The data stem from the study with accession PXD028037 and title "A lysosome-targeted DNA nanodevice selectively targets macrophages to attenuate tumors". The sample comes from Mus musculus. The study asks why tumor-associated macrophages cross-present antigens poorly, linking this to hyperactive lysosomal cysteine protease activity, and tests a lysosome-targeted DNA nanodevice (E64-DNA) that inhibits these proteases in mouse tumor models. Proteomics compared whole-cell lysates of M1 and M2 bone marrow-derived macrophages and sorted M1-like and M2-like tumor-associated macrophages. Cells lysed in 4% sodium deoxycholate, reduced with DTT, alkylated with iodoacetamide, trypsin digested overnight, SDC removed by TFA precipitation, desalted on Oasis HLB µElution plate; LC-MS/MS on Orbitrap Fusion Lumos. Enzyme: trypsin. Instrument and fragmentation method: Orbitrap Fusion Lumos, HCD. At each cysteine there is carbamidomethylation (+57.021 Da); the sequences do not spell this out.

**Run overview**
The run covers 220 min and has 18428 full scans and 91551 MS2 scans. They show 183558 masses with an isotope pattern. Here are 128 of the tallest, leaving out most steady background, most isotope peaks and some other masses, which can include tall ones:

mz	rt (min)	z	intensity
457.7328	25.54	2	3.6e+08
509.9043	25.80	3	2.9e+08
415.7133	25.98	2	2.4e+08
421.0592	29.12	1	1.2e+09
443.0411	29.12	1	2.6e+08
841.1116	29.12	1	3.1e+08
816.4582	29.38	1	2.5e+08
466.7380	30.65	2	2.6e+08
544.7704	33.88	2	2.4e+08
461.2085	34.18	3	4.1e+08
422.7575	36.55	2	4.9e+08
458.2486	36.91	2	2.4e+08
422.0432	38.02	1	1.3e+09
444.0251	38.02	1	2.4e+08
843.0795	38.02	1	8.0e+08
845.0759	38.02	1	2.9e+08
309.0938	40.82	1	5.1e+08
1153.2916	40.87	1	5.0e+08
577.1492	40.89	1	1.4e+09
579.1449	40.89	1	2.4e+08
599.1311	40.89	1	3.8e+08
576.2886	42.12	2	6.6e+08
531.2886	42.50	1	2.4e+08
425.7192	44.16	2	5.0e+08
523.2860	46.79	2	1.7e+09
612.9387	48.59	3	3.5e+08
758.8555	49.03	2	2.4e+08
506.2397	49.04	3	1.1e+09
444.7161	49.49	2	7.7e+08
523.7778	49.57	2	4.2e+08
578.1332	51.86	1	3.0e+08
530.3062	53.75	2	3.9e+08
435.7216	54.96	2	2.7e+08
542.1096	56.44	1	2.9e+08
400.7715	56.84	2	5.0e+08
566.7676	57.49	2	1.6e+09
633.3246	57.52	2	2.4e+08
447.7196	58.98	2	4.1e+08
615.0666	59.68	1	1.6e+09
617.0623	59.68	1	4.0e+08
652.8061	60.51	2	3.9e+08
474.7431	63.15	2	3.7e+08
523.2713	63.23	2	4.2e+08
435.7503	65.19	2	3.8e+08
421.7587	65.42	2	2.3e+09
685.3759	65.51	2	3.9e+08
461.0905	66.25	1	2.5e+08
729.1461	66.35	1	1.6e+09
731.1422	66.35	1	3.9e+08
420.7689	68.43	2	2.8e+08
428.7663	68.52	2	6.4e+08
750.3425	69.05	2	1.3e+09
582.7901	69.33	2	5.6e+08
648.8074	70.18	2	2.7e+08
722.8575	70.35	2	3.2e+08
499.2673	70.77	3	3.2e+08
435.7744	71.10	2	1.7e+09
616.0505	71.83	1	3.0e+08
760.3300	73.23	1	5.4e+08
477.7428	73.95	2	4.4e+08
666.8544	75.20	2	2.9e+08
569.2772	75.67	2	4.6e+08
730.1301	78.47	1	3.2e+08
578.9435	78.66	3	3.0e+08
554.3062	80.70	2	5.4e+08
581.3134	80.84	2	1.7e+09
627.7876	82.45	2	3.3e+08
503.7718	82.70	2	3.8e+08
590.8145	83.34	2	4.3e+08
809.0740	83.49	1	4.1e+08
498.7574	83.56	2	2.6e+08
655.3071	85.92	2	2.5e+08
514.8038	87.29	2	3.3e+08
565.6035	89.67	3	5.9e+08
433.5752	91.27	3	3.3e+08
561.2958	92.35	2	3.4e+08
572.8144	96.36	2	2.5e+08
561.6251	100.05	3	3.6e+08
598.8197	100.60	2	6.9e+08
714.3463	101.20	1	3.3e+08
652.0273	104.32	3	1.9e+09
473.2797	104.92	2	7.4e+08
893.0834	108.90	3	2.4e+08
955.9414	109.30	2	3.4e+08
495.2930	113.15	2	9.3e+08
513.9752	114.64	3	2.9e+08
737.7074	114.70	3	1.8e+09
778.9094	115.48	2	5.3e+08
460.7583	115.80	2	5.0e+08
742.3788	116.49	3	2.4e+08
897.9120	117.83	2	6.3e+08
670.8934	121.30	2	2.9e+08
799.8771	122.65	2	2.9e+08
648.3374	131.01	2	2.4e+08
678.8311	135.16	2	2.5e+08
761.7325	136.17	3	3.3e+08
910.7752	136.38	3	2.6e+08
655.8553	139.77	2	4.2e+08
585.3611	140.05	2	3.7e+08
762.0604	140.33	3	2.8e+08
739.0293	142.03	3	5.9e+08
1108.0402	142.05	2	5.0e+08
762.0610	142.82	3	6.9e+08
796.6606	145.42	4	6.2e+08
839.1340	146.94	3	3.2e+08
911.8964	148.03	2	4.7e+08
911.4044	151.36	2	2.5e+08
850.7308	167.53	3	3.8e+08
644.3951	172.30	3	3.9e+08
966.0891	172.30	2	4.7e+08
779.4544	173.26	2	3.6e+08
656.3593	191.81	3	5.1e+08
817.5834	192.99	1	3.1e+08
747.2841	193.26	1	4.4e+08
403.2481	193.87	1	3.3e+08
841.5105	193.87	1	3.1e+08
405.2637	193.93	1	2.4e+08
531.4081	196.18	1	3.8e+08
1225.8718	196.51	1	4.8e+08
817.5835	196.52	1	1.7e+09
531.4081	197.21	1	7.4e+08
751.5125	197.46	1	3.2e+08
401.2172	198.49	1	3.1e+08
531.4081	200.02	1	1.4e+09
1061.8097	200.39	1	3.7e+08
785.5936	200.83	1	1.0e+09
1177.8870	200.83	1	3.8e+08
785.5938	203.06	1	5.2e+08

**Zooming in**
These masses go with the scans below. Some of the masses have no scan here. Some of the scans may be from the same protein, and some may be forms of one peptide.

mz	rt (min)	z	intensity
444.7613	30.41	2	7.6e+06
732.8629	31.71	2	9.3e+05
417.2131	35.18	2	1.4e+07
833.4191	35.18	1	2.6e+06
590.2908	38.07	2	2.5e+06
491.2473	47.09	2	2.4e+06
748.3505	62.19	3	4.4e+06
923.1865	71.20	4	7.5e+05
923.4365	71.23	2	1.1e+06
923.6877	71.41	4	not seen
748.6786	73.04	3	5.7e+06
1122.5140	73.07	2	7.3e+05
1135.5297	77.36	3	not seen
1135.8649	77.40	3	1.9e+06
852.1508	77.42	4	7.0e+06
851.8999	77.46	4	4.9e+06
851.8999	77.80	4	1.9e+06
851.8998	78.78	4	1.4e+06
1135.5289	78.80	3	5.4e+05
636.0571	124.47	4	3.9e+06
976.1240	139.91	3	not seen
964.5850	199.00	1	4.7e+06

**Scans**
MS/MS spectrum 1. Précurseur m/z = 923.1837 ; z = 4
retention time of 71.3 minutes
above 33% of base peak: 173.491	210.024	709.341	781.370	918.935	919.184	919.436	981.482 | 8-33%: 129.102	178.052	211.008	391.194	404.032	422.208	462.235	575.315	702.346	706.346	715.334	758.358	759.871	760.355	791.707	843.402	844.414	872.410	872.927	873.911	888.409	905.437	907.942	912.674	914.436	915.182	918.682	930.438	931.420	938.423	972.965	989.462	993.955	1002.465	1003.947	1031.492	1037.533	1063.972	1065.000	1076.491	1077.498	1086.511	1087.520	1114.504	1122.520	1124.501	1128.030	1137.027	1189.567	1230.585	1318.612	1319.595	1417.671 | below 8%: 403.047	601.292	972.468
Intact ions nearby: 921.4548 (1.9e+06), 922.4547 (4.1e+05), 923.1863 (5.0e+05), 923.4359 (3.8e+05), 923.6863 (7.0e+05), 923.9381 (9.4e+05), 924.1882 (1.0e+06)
Identified fragments: {"y3": 391.194, "y7(2+)": 422.208, "y4": 462.235, "y5": 575.315, "b5": 601.292, "b6": 702.346, "y6": 706.346, "y13(2+)": 709.341, "b13-NH3(2+)": 715.334, "b22(3+)": 758.358, "y14(2+)": 759.871, "b14(2+)": 781.370, "y7": 843.402, "y17(2+)": 872.410, "b16(2+)": 873.911, "b8": 888.409, "y18(2+)": 907.942, "p-H2O(4+)": 918.682, "p-NH3(4+)": 918.935, "p-NH3(4+) isotope": 919.184, "p-NH3(4+) 2nd isotope": 919.436, "y8": 930.438, "b17(2+)": 938.423, "y19(2+)": 972.468, "y19(2+) isotope": 972.965, "b9": 989.462, "b19-NH3(2+)": 993.955, "b19(2+)": 1002.465, "y9": 1031.492, "y21(2+)": 1065.000, "b10": 1076.491, "b21-H2O(2+)": 1077.498, "b21(2+)": 1086.511, "y22(2+)": 1122.520, "b22-H2O(2+)": 1128.030, "b22(2+)": 1137.027, "b11": 1189.567, "p(3+)": 1230.585, "b12": 1318.612, "y13": 1417.671}
Interpretation: ERSEVTGETSLEKN(deam)GQEAGPATPTSTTSHMLASER
Match probability: 98%

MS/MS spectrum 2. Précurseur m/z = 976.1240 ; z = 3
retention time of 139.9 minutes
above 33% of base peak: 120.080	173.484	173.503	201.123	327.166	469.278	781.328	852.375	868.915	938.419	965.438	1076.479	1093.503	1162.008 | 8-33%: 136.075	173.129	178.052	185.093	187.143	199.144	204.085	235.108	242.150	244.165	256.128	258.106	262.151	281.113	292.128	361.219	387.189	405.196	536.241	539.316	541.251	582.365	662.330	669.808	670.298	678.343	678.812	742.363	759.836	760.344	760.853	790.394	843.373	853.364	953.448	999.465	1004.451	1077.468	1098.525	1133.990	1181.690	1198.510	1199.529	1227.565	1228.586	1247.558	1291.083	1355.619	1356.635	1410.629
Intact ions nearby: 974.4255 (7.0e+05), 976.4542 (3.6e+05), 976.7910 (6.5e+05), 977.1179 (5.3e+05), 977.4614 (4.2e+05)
Identified fragments: {"Imm-Y": 136.075, "a2": 201.123, "y3-H2O": 387.189, "y3": 405.196, "y4": 536.241, "b9-NH3(2+)": 541.251, "b11-NH3(2+)": 669.808, "b12(2+)": 759.836, "b12(2+) isotope": 760.344, "y6": 781.328, "y7": 852.375, "b8-NH3": 953.448, "y8": 965.438, "y9-NH3": 1076.479, "y9": 1093.503, "b9": 1098.525, "b10": 1227.565, "b11": 1355.619}
Interpretation: DLNLERDNQEQYTTIQIANMMEEK
Match probability: 90%

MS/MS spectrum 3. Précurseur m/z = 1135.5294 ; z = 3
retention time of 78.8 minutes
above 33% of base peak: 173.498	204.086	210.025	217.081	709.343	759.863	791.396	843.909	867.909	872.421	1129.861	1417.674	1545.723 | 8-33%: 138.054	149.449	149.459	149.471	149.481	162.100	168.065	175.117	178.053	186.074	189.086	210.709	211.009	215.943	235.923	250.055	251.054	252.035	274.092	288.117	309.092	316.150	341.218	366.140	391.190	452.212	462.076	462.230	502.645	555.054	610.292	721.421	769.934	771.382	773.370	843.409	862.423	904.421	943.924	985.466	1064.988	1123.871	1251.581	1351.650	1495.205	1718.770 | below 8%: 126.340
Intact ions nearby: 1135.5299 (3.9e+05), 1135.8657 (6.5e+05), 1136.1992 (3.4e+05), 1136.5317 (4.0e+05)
Relative to scan 1, the neutral mass is about 285.14 Da lighter. Shared peaks include scan 1's y3, y4, y7, y13, y13(2+), y14(2+), y17(2+) and y21(2+). Moved by the same mass, divided by the ion's charge: that scan's b5 to 316.150 (b3 here), b11 to 904.421 (b9 here), b21(2+) to 943.924 (b19(2+) here).
Identified fragments: {"y1": 175.117, "a2": 189.086, "b2": 217.081, "TGE internal": 288.117, "b3": 316.150, "y3": 391.190, "y4": 462.230, "y11(2+)": 610.292, "y13(2+)": 709.343, "y14(2+)": 759.863, "y7": 843.409, "y16(2+)": 843.909, "y17(2+)": 872.421, "b9": 904.421, "b19(2+)": 943.924, "b20-H2O(2+)": 985.466, "y21(2+)": 1064.988, "p-NH3(3+)": 1129.861, "y13": 1417.674, "b17": 1718.770}
Interpretation: SEVTGETSLEKN(deam)GQEAGPATPTSTTSHMLASER
Match probability: 90%

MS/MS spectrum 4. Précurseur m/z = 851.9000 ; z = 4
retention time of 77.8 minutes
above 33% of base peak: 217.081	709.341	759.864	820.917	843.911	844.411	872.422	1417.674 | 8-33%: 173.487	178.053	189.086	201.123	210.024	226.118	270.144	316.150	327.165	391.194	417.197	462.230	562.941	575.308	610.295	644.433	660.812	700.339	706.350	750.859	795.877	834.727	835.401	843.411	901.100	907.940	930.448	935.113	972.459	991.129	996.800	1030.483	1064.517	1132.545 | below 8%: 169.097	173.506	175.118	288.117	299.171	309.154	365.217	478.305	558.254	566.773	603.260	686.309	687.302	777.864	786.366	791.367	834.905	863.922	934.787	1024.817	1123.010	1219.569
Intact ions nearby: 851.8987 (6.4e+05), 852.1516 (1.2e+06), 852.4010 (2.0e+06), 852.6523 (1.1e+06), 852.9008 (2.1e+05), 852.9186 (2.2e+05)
Same neutral mass as scan 3, at another charge. Recurring here: scan 3's y4, y7, y11(2+), y13, y13(2+), y14(2+), y16(2+) and y17(2+).
Identified fragments: {"PA internal": 169.097, "y1": 175.118, "a2": 189.086, "VT internal": 201.123, "b2": 217.081, "AGP internal": 226.118, "PAT internal": 270.144, "TGE internal": 288.117, "b3": 316.150, "GPAT internal": 327.165, "y3": 391.194, "b4": 417.197, "y4": 462.230, "y10-NH3(2+)": 558.254, "y16(3+)": 562.941, "y10(2+)": 566.773, "y5": 575.308, "b6": 603.260, "y11(2+)": 610.295, "y12(2+)": 660.812, "b7-H2O": 686.309, "y13-H2O(2+)": 700.339, "y6": 706.350, "y13(2+)": 709.341, "y14-H2O(2+)": 750.859, "y14(2+)": 759.864, "y15-H2O(2+)": 786.366, "y23(3+)": 791.367, "y16-H2O(2+)": 834.905, "y16-NH3(2+)": 835.401, "y7": 843.411, "y16(2+)": 843.911, "y16(2+) isotope": 844.411, "y17(2+)": 872.422, "y26(3+)": 901.100, "y18(2+)": 907.940, "y8": 930.448, "y27(3+)": 934.787, "y27(3+) isotope": 935.113, "y19(2+)": 972.459, "y29(3+)": 996.800, "y30(3+)": 1030.483, "y10": 1132.545, "y11": 1219.569, "y13": 1417.674}
Interpretation: SEVTGETSLEKN(deam)GQEAGPATPTSTTSHMLASER
Match probability: 85%

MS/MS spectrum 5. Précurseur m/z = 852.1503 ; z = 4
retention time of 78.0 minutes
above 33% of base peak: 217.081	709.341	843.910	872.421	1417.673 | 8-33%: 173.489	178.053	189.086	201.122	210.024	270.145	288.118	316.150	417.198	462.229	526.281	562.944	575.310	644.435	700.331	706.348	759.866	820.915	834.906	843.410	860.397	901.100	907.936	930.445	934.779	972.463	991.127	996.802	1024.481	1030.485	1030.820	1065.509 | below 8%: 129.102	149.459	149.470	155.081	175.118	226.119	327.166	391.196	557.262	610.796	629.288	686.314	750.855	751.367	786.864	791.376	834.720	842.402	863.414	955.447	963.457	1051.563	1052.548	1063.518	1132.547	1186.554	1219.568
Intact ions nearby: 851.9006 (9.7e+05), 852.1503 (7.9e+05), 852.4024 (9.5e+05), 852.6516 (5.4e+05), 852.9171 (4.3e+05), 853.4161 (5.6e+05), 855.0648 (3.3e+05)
Identified fragments: {"GP internal": 155.081, "y1": 175.118, "a2": 189.086, "VT internal": 201.122, "b2": 217.081, "AGP internal": 226.119, "PAT internal": 270.145, "TGE internal": 288.118, "b3": 316.150, "GPAT internal": 327.166, "y3": 391.196, "b4": 417.198, "y4": 462.229, "y16(3+)": 562.944, "y5": 575.310, "y13-H2O(2+)": 700.331, "y6": 706.348, "y13(2+)": 709.341, "y14-H2O(2+)": 750.855, "y14(2+)": 759.866, "b15-H2O(2+)": 786.864, "y23(3+)": 791.376, "y16-H2O(2+)": 834.906, "y7": 843.410, "y16(2+)": 843.910, "y17-H2O(2+)": 863.414, "y17(2+)": 872.421, "y26(3+)": 901.100, "y18(2+)": 907.936, "y8": 930.445, "y27(3+)": 934.779, "y19-H2O(2+)": 963.457, "y19(2+)": 972.463, "y29(3+)": 996.802, "y30(3+)": 1030.485, "y30(3+) isotope": 1030.820, "y31(3+)": 1063.518, "y10": 1132.547, "y23(2+)": 1186.554, "y11": 1219.568, "y13": 1417.673}
Interpretation: SEVTGETSLEKN(deam)GQEAGPATPTSTTSHMLASER picked at isotope +1
Match probability: 80%
Could also be: SEVTGETSLEKNGQ(deam)EAGPATPTSTTSHMLASER picked at isotope +1 10%

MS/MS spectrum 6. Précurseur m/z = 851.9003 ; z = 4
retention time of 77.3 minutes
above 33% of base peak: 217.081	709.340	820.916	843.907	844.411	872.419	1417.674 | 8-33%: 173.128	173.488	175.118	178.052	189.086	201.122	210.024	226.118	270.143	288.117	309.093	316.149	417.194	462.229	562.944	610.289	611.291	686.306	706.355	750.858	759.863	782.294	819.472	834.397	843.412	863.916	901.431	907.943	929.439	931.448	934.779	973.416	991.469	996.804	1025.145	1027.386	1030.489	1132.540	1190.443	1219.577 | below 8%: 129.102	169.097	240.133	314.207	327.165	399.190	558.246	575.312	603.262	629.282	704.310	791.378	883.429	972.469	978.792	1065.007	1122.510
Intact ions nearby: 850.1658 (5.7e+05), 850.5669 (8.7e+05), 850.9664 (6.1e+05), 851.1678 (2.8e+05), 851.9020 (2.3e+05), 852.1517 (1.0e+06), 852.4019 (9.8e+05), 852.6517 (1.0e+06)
The same precursor as scan 4. Recurring here: that scan's y16(3+), y17(2+), y18(2+), y19(2+), y23(3+), y27(3+), y29(3+) and y30(3+).
Identified fragments: {"PA internal": 169.097, "VT-CO internal": 173.128, "y1": 175.118, "a2": 189.086, "VT internal": 201.122, "b2": 217.081, "AGP internal": 226.118, "PAT internal": 270.143, "TGE internal": 288.117, "b3": 316.149, "GPAT internal": 327.165, "b4-H2O": 399.190, "b4": 417.194, "y4": 462.229, "y16(3+)": 562.944, "y5": 575.312, "b6": 603.262, "y11(2+)": 610.289, "b7-H2O": 686.306, "b7": 704.310, "y6": 706.355, "y13(2+)": 709.340, "y14-H2O(2+)": 750.858, "y14(2+)": 759.863, "y23(3+)": 791.378, "y24(3+)": 834.397, "y7": 843.412, "y16(2+)": 843.907, "y16(2+) isotope": 844.411, "y17-NH3(2+)": 863.916, "y17(2+)": 872.419, "y18(2+)": 907.943, "y27(3+)": 934.779, "y19(2+)": 972.469, "y29(3+)": 996.804, "y30(3+)": 1030.489, "y21(2+)": 1065.007, "y22(2+)": 1122.510, "y10": 1132.540, "y11": 1219.577, "y13": 1417.674}
Interpretation: SEVTGETSLEKN(deam)GQEAGPATPTSTTSHMLASER
Match probability: 95%

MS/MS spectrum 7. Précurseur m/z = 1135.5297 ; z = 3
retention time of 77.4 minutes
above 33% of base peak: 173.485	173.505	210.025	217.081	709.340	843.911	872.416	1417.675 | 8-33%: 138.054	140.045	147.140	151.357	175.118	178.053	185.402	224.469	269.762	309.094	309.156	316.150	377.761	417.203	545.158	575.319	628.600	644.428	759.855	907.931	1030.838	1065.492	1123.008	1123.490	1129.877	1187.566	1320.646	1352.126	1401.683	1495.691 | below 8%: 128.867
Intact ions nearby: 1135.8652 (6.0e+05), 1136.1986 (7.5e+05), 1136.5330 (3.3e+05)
The same precursor as scan 3. The peaks in common include that scan's b2, b3, y1, y13, y13(2+), y14(2+), y16(2+) and y17(2+).
Identified fragments: {"y1": 175.118, "b2": 217.081, "b3": 316.150, "b4": 417.203, "y5": 575.319, "y13(2+)": 709.340, "y14(2+)": 759.855, "y16(2+)": 843.911, "y17(2+)": 872.416, "y18(2+)": 907.931, "p-NH3(3+)": 1129.877, "b24(2+)": 1187.566, "y12": 1320.646, "y27(2+)": 1401.683, "y13": 1417.675}
Interpretation: SEVTGETSLEKN(deam)GQEAGPATPTSTTSHMLASER
Match probability: 75%
Could also be: SEVTGETSLEKNGQ(deam)EAGPATPTSTTSHMLASER 15%

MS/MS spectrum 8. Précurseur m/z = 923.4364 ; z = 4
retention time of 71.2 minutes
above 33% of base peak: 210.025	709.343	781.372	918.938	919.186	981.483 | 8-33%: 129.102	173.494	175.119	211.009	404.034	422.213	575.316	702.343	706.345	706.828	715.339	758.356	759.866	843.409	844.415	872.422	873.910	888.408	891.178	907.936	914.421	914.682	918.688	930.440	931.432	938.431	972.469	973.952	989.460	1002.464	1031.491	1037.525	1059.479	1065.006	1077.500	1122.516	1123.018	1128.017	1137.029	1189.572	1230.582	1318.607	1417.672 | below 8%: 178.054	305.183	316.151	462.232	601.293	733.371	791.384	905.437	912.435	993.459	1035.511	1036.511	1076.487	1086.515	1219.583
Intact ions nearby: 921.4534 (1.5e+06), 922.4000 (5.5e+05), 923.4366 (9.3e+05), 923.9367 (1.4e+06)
Identified fragments: {"y1": 175.119, "SEV internal": 316.151, "y7(2+)": 422.213, "y4": 462.232, "y5": 575.316, "b5": 601.293, "b6": 702.343, "y6": 706.345, "y13(2+)": 709.343, "b13-NH3(2+)": 715.339, "b22(3+)": 758.356, "y14(2+)": 759.866, "b14(2+)": 781.372, "y23(3+)": 791.384, "y7": 843.409, "y7 isotope": 844.415, "y17(2+)": 872.422, "b16(2+)": 873.910, "b8": 888.408, "y18(2+)": 907.936, "y8-H2O": 912.435, "p-H2O(4+)": 918.688, "p-NH3(4+)": 918.938, "p-NH3(4+) isotope": 919.186, "y8": 930.440, "b17(2+)": 938.431, "y19(2+)": 972.469, "b18(2+)": 973.952, "b9": 989.460, "b19-H2O(2+)": 993.459, "b19(2+)": 1002.464, "y9": 1031.491, "y21(2+)": 1065.006, "b10": 1076.487, "b21-H2O(2+)": 1077.500, "b21(2+)": 1086.515, "y22(2+)": 1122.516, "y22(2+) isotope": 1123.018, "b22-H2O(2+)": 1128.017, "b22(2+)": 1137.029, "b11": 1189.572, "y11": 1219.583, "p(3+)": 1230.582, "b12": 1318.607, "y13": 1417.672}
Interpretation: ERSEVTGETSLEKN(deam)GQEAGPATPTSTTSHMLASER picked at isotope +1
Match probability: 90%

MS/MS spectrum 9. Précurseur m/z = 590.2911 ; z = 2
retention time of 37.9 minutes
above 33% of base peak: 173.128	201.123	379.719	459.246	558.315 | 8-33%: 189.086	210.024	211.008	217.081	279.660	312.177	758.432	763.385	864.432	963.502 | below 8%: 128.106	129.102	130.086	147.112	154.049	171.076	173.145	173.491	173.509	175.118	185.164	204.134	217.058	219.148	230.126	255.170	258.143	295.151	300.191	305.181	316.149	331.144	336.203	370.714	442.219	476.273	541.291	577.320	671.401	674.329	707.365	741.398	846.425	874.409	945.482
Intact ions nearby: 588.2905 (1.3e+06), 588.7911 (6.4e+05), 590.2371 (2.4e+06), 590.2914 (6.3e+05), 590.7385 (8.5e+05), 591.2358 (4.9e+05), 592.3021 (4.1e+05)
Identified fragments: {"y1-H2O": 129.102, "y1-NH3": 130.086, "y1": 147.112, "a2": 189.086, "b2": 217.081, "y2-H2O": 258.143, "b3": 316.149, "y4-NH3": 459.246, "y4": 476.273, "y5": 577.320, "y7": 763.385, "y8-H2O": 846.425, "y8": 864.432, "y9-H2O": 945.482, "y9": 963.502}
Interpretation: SEVTGETSLEK
Match probability: 99%

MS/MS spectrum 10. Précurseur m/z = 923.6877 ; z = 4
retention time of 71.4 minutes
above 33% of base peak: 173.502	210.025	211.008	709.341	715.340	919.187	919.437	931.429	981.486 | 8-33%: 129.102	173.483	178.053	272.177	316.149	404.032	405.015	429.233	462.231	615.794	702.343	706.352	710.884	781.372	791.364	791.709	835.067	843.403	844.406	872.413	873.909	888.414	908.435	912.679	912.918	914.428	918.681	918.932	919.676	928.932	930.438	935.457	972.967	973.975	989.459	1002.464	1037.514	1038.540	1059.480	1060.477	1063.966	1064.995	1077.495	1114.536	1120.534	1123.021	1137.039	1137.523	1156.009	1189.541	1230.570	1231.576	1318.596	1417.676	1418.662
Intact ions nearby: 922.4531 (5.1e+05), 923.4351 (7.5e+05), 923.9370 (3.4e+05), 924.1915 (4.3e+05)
Identified fragments: {"SEV internal": 316.149, "y4": 462.231, "b6": 702.343, "y6": 706.352, "y13(2+)": 709.341, "b13-NH3(2+)": 715.340, "b14(2+)": 781.372, "y23(3+)": 791.364, "y7": 843.403, "y7 isotope": 844.406, "y17(2+)": 872.413, "b16(2+)": 873.909, "b8": 888.414, "p-H2O(4+)": 918.681, "p-NH3(4+)": 918.932, "p-NH3(4+) isotope": 919.187, "p-NH3(4+) 2nd isotope": 919.437, "y8": 930.438, "b9": 989.459, "b19(2+)": 1002.464, "y21(2+)": 1064.995, "b21-H2O(2+)": 1077.495, "y10-H2O": 1114.536, "b22(2+)": 1137.039, "b12": 1318.596, "y13": 1417.676}
Interpretation: ERSEVTGETSLEKN(deam)GQEAGPATPTSTTSHMLASER picked at isotope +2
Match probability: 90%

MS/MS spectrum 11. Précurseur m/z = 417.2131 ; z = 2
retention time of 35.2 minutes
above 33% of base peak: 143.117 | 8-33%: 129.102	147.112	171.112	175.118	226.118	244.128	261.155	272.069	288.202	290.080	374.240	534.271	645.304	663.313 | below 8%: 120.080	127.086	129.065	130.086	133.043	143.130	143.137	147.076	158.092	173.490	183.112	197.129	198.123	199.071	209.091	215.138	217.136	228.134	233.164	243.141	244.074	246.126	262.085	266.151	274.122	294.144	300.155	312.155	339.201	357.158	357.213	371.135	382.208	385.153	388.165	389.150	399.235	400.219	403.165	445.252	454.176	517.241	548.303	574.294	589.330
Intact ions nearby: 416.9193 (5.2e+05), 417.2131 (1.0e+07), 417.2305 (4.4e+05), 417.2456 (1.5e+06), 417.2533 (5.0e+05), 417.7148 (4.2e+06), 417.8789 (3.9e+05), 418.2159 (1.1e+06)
Identified fragments: {"y1-H2O": 129.102, "y1-NH3": 130.086, "Imm-C(cam)": 133.043, "a2": 143.117, "y1": 147.112, "b2": 171.112, "IN internal": 228.134, "y2-NH3": 244.128, "CI-CO internal": 246.126, "y2": 261.155, "EC-CO internal": 262.085, "EC-H2O internal": 272.069, "CI internal": 274.122, "EC internal": 290.080, "b3": 300.155, "y3-NH3": 357.213, "y3": 374.240, "LEC-H2O internal": 385.153, "CIN internal": 388.165, "LEC internal": 403.165, "y4-NH3": 517.241, "y4": 534.271, "y5-H2O": 645.304, "y5": 663.313}
Interpretation: GLECINK
Match probability: 99%

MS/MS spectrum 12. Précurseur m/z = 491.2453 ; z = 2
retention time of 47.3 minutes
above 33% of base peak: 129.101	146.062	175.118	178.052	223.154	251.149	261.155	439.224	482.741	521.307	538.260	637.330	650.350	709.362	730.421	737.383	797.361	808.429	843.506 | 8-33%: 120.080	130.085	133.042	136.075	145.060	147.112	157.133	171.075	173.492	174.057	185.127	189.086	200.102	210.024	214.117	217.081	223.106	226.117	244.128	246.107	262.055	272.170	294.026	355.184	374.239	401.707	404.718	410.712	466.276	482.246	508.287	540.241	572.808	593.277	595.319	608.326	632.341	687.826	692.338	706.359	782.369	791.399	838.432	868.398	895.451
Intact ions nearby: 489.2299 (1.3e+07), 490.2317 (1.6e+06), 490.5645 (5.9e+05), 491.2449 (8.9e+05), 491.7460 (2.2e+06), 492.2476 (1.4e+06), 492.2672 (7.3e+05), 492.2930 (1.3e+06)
Identified fragments: {"Imm-Y": 136.075, "a1": 146.062, "b1": 174.057, "y1": 175.118, "y5(2+)": 355.184, "y6(2+)": 404.718, "y3": 466.276, "y4": 595.319, "y5-NH3": 692.338, "y5": 709.362, "y6-NH3": 791.399, "y6": 808.429}
Interpretation: (ac)-MVNEYKR
Match probability: 99%
Likely interfering peptide: SGTSEFLNK, charge 2, m/z 491.75; its peaks: b2 145.060, y1 147.112, b3 246.107, y2 261.155, y3 374.239, y4 521.307, y5 650.350, y6 737.383, y7 838.432, y8 895.451

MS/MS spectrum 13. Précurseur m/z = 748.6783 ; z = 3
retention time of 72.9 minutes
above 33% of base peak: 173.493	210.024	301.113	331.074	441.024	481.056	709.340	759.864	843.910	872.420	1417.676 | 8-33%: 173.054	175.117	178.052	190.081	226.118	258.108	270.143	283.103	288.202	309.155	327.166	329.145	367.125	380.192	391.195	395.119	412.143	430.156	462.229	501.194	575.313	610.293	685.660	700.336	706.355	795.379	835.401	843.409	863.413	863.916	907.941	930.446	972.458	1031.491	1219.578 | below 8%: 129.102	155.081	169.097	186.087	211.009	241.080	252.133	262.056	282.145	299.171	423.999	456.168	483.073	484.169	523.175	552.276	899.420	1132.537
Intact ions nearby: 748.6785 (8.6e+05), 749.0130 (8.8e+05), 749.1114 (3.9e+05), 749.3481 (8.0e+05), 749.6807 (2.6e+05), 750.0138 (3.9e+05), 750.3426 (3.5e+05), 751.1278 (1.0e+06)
Compared with scan 3, this peptide measures about 1160.55 Da lighter. The peaks in common include that scan's y4, y7, y11(2+), y13, y13(2+), y14(2+), y16(2+) and y17(2+).
Identified fragments: {"GP internal": 155.081, "PA internal": 169.097, "b2": 173.054, "y1": 175.117, "GQ internal": 186.087, "AGP internal": 226.118, "PAT-H2O internal": 252.133, "QE internal": 258.108, "PAT internal": 270.143, "b3-H2O": 283.103, "b3": 301.113, "GPAT internal": 327.166, "QEA internal": 329.145, "y3": 391.195, "b4-H2O": 412.143, "b4": 430.156, "y4": 462.229, "b5-NH3": 484.169, "b5": 501.194, "y5": 575.313, "y11(2+)": 610.293, "y13-H2O(2+)": 700.336, "y6": 706.355, "y13(2+)": 709.340, "y14(2+)": 759.864, "y15(2+)": 795.379, "y16-NH3(2+)": 835.401, "y7": 843.409, "y16(2+)": 843.910, "y17-H2O(2+)": 863.413, "y17-NH3(2+)": 863.916, "y17(2+)": 872.420, "y18-NH3(2+)": 899.420, "y18(2+)": 907.941, "y8": 930.446, "y19(2+)": 972.458, "y9": 1031.491, "y10": 1132.537, "y11": 1219.578, "y13": 1417.676}
Interpretation: N(deam)GQEAGPATPTSTTSHMLASER
Match probability: 95%

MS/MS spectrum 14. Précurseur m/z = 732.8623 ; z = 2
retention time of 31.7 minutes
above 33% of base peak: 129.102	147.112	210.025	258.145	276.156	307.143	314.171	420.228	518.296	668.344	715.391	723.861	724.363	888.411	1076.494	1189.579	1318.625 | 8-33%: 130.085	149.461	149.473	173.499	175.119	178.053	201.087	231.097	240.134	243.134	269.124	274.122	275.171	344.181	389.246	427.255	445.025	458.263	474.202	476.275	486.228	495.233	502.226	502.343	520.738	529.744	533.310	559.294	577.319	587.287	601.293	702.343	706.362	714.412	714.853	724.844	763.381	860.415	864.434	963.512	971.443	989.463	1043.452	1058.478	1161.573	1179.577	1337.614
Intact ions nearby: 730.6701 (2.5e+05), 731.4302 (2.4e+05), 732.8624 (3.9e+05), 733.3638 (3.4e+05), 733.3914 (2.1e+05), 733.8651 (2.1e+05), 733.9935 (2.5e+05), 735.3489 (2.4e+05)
Compared with scan 9, this peptide measures about 285.14 Da heavier. The peaks in common include that scan's y1, y4, y5, y7, y8 and y9. Moved by the same mass: scan 9's b2 to 502.226 (b4 here), b3 to 601.293 (b5 here).
Identified fragments: {"y1-H2O": 129.102, "y1-NH3": 130.085, "y1": 147.112, "ET internal": 231.097, "LE internal": 243.134, "y2-H2O": 258.145, "b2-NH3": 269.124, "y2": 276.156, "y3": 389.246, "y4-H2O": 458.263, "y4": 476.275, "b9-H2O(2+)": 486.228, "b9(2+)": 495.233, "b4": 502.226, "b10-H2O(2+)": 529.744, "y5": 577.319, "b5": 601.293, "y12(2+)": 668.344, "b6": 702.343, "y6": 706.362, "p-H2O(2+)": 723.861, "p-NH3(2+)": 724.363, "y7": 763.381, "a8": 860.415, "y8": 864.434, "b8": 888.411, "y9": 963.512, "b9-H2O": 971.443, "b9": 989.463, "b10-H2O": 1058.478, "b10": 1076.494, "y11-H2O": 1161.573, "y11": 1179.577, "b11": 1189.579, "b12": 1318.625}
Interpretation: ERSEVTGETSLEK
Match probability: 99%

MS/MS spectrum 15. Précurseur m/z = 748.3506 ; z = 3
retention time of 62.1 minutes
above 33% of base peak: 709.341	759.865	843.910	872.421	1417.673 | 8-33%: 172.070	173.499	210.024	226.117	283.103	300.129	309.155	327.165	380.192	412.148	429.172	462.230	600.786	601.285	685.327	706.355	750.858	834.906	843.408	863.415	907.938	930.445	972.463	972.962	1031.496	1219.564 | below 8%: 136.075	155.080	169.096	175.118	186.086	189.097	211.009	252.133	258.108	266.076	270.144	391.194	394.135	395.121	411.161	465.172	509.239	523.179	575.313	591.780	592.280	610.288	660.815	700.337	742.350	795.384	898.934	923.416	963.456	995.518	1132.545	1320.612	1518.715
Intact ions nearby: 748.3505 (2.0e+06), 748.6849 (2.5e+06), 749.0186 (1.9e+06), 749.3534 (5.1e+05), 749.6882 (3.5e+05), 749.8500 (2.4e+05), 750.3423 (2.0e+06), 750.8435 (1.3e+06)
Against scan 13, this peptide measures about 0.98 Da lighter. Shared peaks include scan 13's y13, y13(2+), y14(2+), y15(2+), y16(2+), y17(2+), y18(2+) and y19(2+). Shifted by that mass: that scan's b2 to 172.070, b3 to 300.129, b4 to 429.172.
Identified fragments: {"GP internal": 155.080, "PA internal": 169.096, "b2": 172.070, "y1": 175.118, "GQ internal": 186.086, "AGP internal": 226.117, "PAT-H2O internal": 252.133, "QE internal": 258.108, "PAT internal": 270.144, "b3-NH3": 283.103, "b3": 300.129, "GPAT internal": 327.165, "y3": 391.194, "b4-H2O": 411.161, "b4-NH3": 412.148, "b4": 429.172, "y4": 462.230, "y5": 575.313, "y11-H2O(2+)": 601.285, "y11(2+)": 610.288, "y12(2+)": 660.815, "y13-H2O(2+)": 700.337, "y6": 706.355, "y13(2+)": 709.341, "p-H2O(3+)": 742.350, "y14-H2O(2+)": 750.858, "y14(2+)": 759.865, "y15(2+)": 795.384, "y16-H2O(2+)": 834.906, "y7": 843.408, "y16(2+)": 843.910, "y17-H2O(2+)": 863.415, "y17(2+)": 872.421, "y18-H2O(2+)": 898.934, "y18(2+)": 907.938, "b10": 923.416, "y8": 930.445, "y19-H2O(2+)": 963.456, "y19(2+)": 972.463, "y19(2+) isotope": 972.962, "y9": 1031.496, "y10": 1132.545, "y11": 1219.564, "y12": 1320.612, "y13": 1417.673, "y14": 1518.715}
Interpretation: NGQEAGPATPTSTTSHMLASER
Match probability: 99%

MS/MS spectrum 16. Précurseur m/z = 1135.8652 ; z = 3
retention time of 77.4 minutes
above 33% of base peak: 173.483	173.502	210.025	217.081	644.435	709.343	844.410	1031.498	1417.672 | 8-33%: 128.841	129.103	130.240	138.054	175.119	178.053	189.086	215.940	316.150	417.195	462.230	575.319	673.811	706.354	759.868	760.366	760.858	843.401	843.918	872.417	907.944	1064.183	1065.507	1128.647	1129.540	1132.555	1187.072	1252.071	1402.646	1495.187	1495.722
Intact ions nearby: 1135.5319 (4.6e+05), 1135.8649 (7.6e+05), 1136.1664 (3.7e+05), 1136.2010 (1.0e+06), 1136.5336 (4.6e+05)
Identified fragments: {"y1": 175.119, "a2": 189.086, "b2": 217.081, "b3": 316.150, "b4": 417.195, "y4": 462.230, "y5": 575.319, "y6": 706.354, "y13(2+)": 709.343, "y14(2+)": 759.868, "y14(2+) isotope": 760.366, "y7": 843.401, "y16(2+)": 843.918, "y7 isotope": 844.410, "y17(2+)": 872.417, "y18(2+)": 907.944, "y9": 1031.498, "p-H2O(3+)": 1129.540, "y10": 1132.555, "y13": 1417.672}
Interpretation: SEVTGETSLEKN(deam)GQEAGPATPTSTTSHMLASER picked at isotope +1
Match probability: 75%
Could also be: SEVTGETSLEKNGQ(deam)EAGPATPTSTTSHMLASER picked at isotope +1 10%

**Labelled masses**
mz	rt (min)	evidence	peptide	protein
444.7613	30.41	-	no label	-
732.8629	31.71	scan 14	ERSEVTGETSLEK	Ifi204 (or a close relative)
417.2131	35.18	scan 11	GLECINK	Ifi204 (or a close relative)
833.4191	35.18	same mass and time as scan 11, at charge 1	GLECINK	Ifi204 (or a close relative)
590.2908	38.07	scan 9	SEVTGETSLEK	Ifi204 (or a close relative)
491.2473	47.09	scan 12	(ac)-MVNEYKR	Ifi204 (or a close relative)
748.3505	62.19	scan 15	NGQEAGPATPTSTTSHMLASER	Ifi204 (or a close relative)
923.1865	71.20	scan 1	ERSEVTGETSLEKN(deam)GQEAGPATPTSTTSHMLASER	Ifi204 (or a close relative)
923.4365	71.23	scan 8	ERSEVTGETSLEKN(deam)GQEAGPATPTSTTSHMLASER picked at isotope +1	Ifi204 (or a close relative)
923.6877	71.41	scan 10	ERSEVTGETSLEKN(deam)GQEAGPATPTSTTSHMLASER picked at isotope +2	Ifi204 (or a close relative)
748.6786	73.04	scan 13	N(deam)GQEAGPATPTSTTSHMLASER	Ifi204 (or a close relative)
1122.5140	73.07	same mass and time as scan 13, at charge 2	N(deam)GQEAGPATPTSTTSHMLASER	Ifi204 (or a close relative)
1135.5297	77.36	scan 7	SEVTGETSLEKN(deam)GQEAGPATPTSTTSHMLASER (site uncertain)	Ifi204 (or a close relative)
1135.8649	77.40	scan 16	SEVTGETSLEKN(deam)GQEAGPATPTSTTSHMLASER picked at isotope +1 (uncertain)	Ifi204 (or a close relative)
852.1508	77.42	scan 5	SEVTGETSLEKN(deam)GQEAGPATPTSTTSHMLASER picked at isotope +1 (uncertain)	Ifi204 (or a close relative)
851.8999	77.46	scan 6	SEVTGETSLEKN(deam)GQEAGPATPTSTTSHMLASER	Ifi204 (or a close relative)
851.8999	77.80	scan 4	SEVTGETSLEKN(deam)GQEAGPATPTSTTSHMLASER	Ifi204 (or a close relative)
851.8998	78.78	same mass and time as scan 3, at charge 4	SEVTGETSLEKN(deam)GQEAGPATPTSTTSHMLASER	Ifi204 (or a close relative)
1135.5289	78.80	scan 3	SEVTGETSLEKN(deam)GQEAGPATPTSTTSHMLASER	Ifi204 (or a close relative)
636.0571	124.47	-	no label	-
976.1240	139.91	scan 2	DLNLERDNQEQYTTIQIANMMEEK	Ifi204 (or a close relative)
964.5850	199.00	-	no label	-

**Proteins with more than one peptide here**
- Scans 1, 2, 3, 4, 5, 6, 7, 8, 9, 10, 11, 12, 13, 14, 15 and 16: 8 peptides of Interferon-activable protein 204 (Ifi204, P0DOV2). These scans cover residues 1-7, 13-19, 32-55 and 85-119 of its 619 residues. Each could also come from a close relative.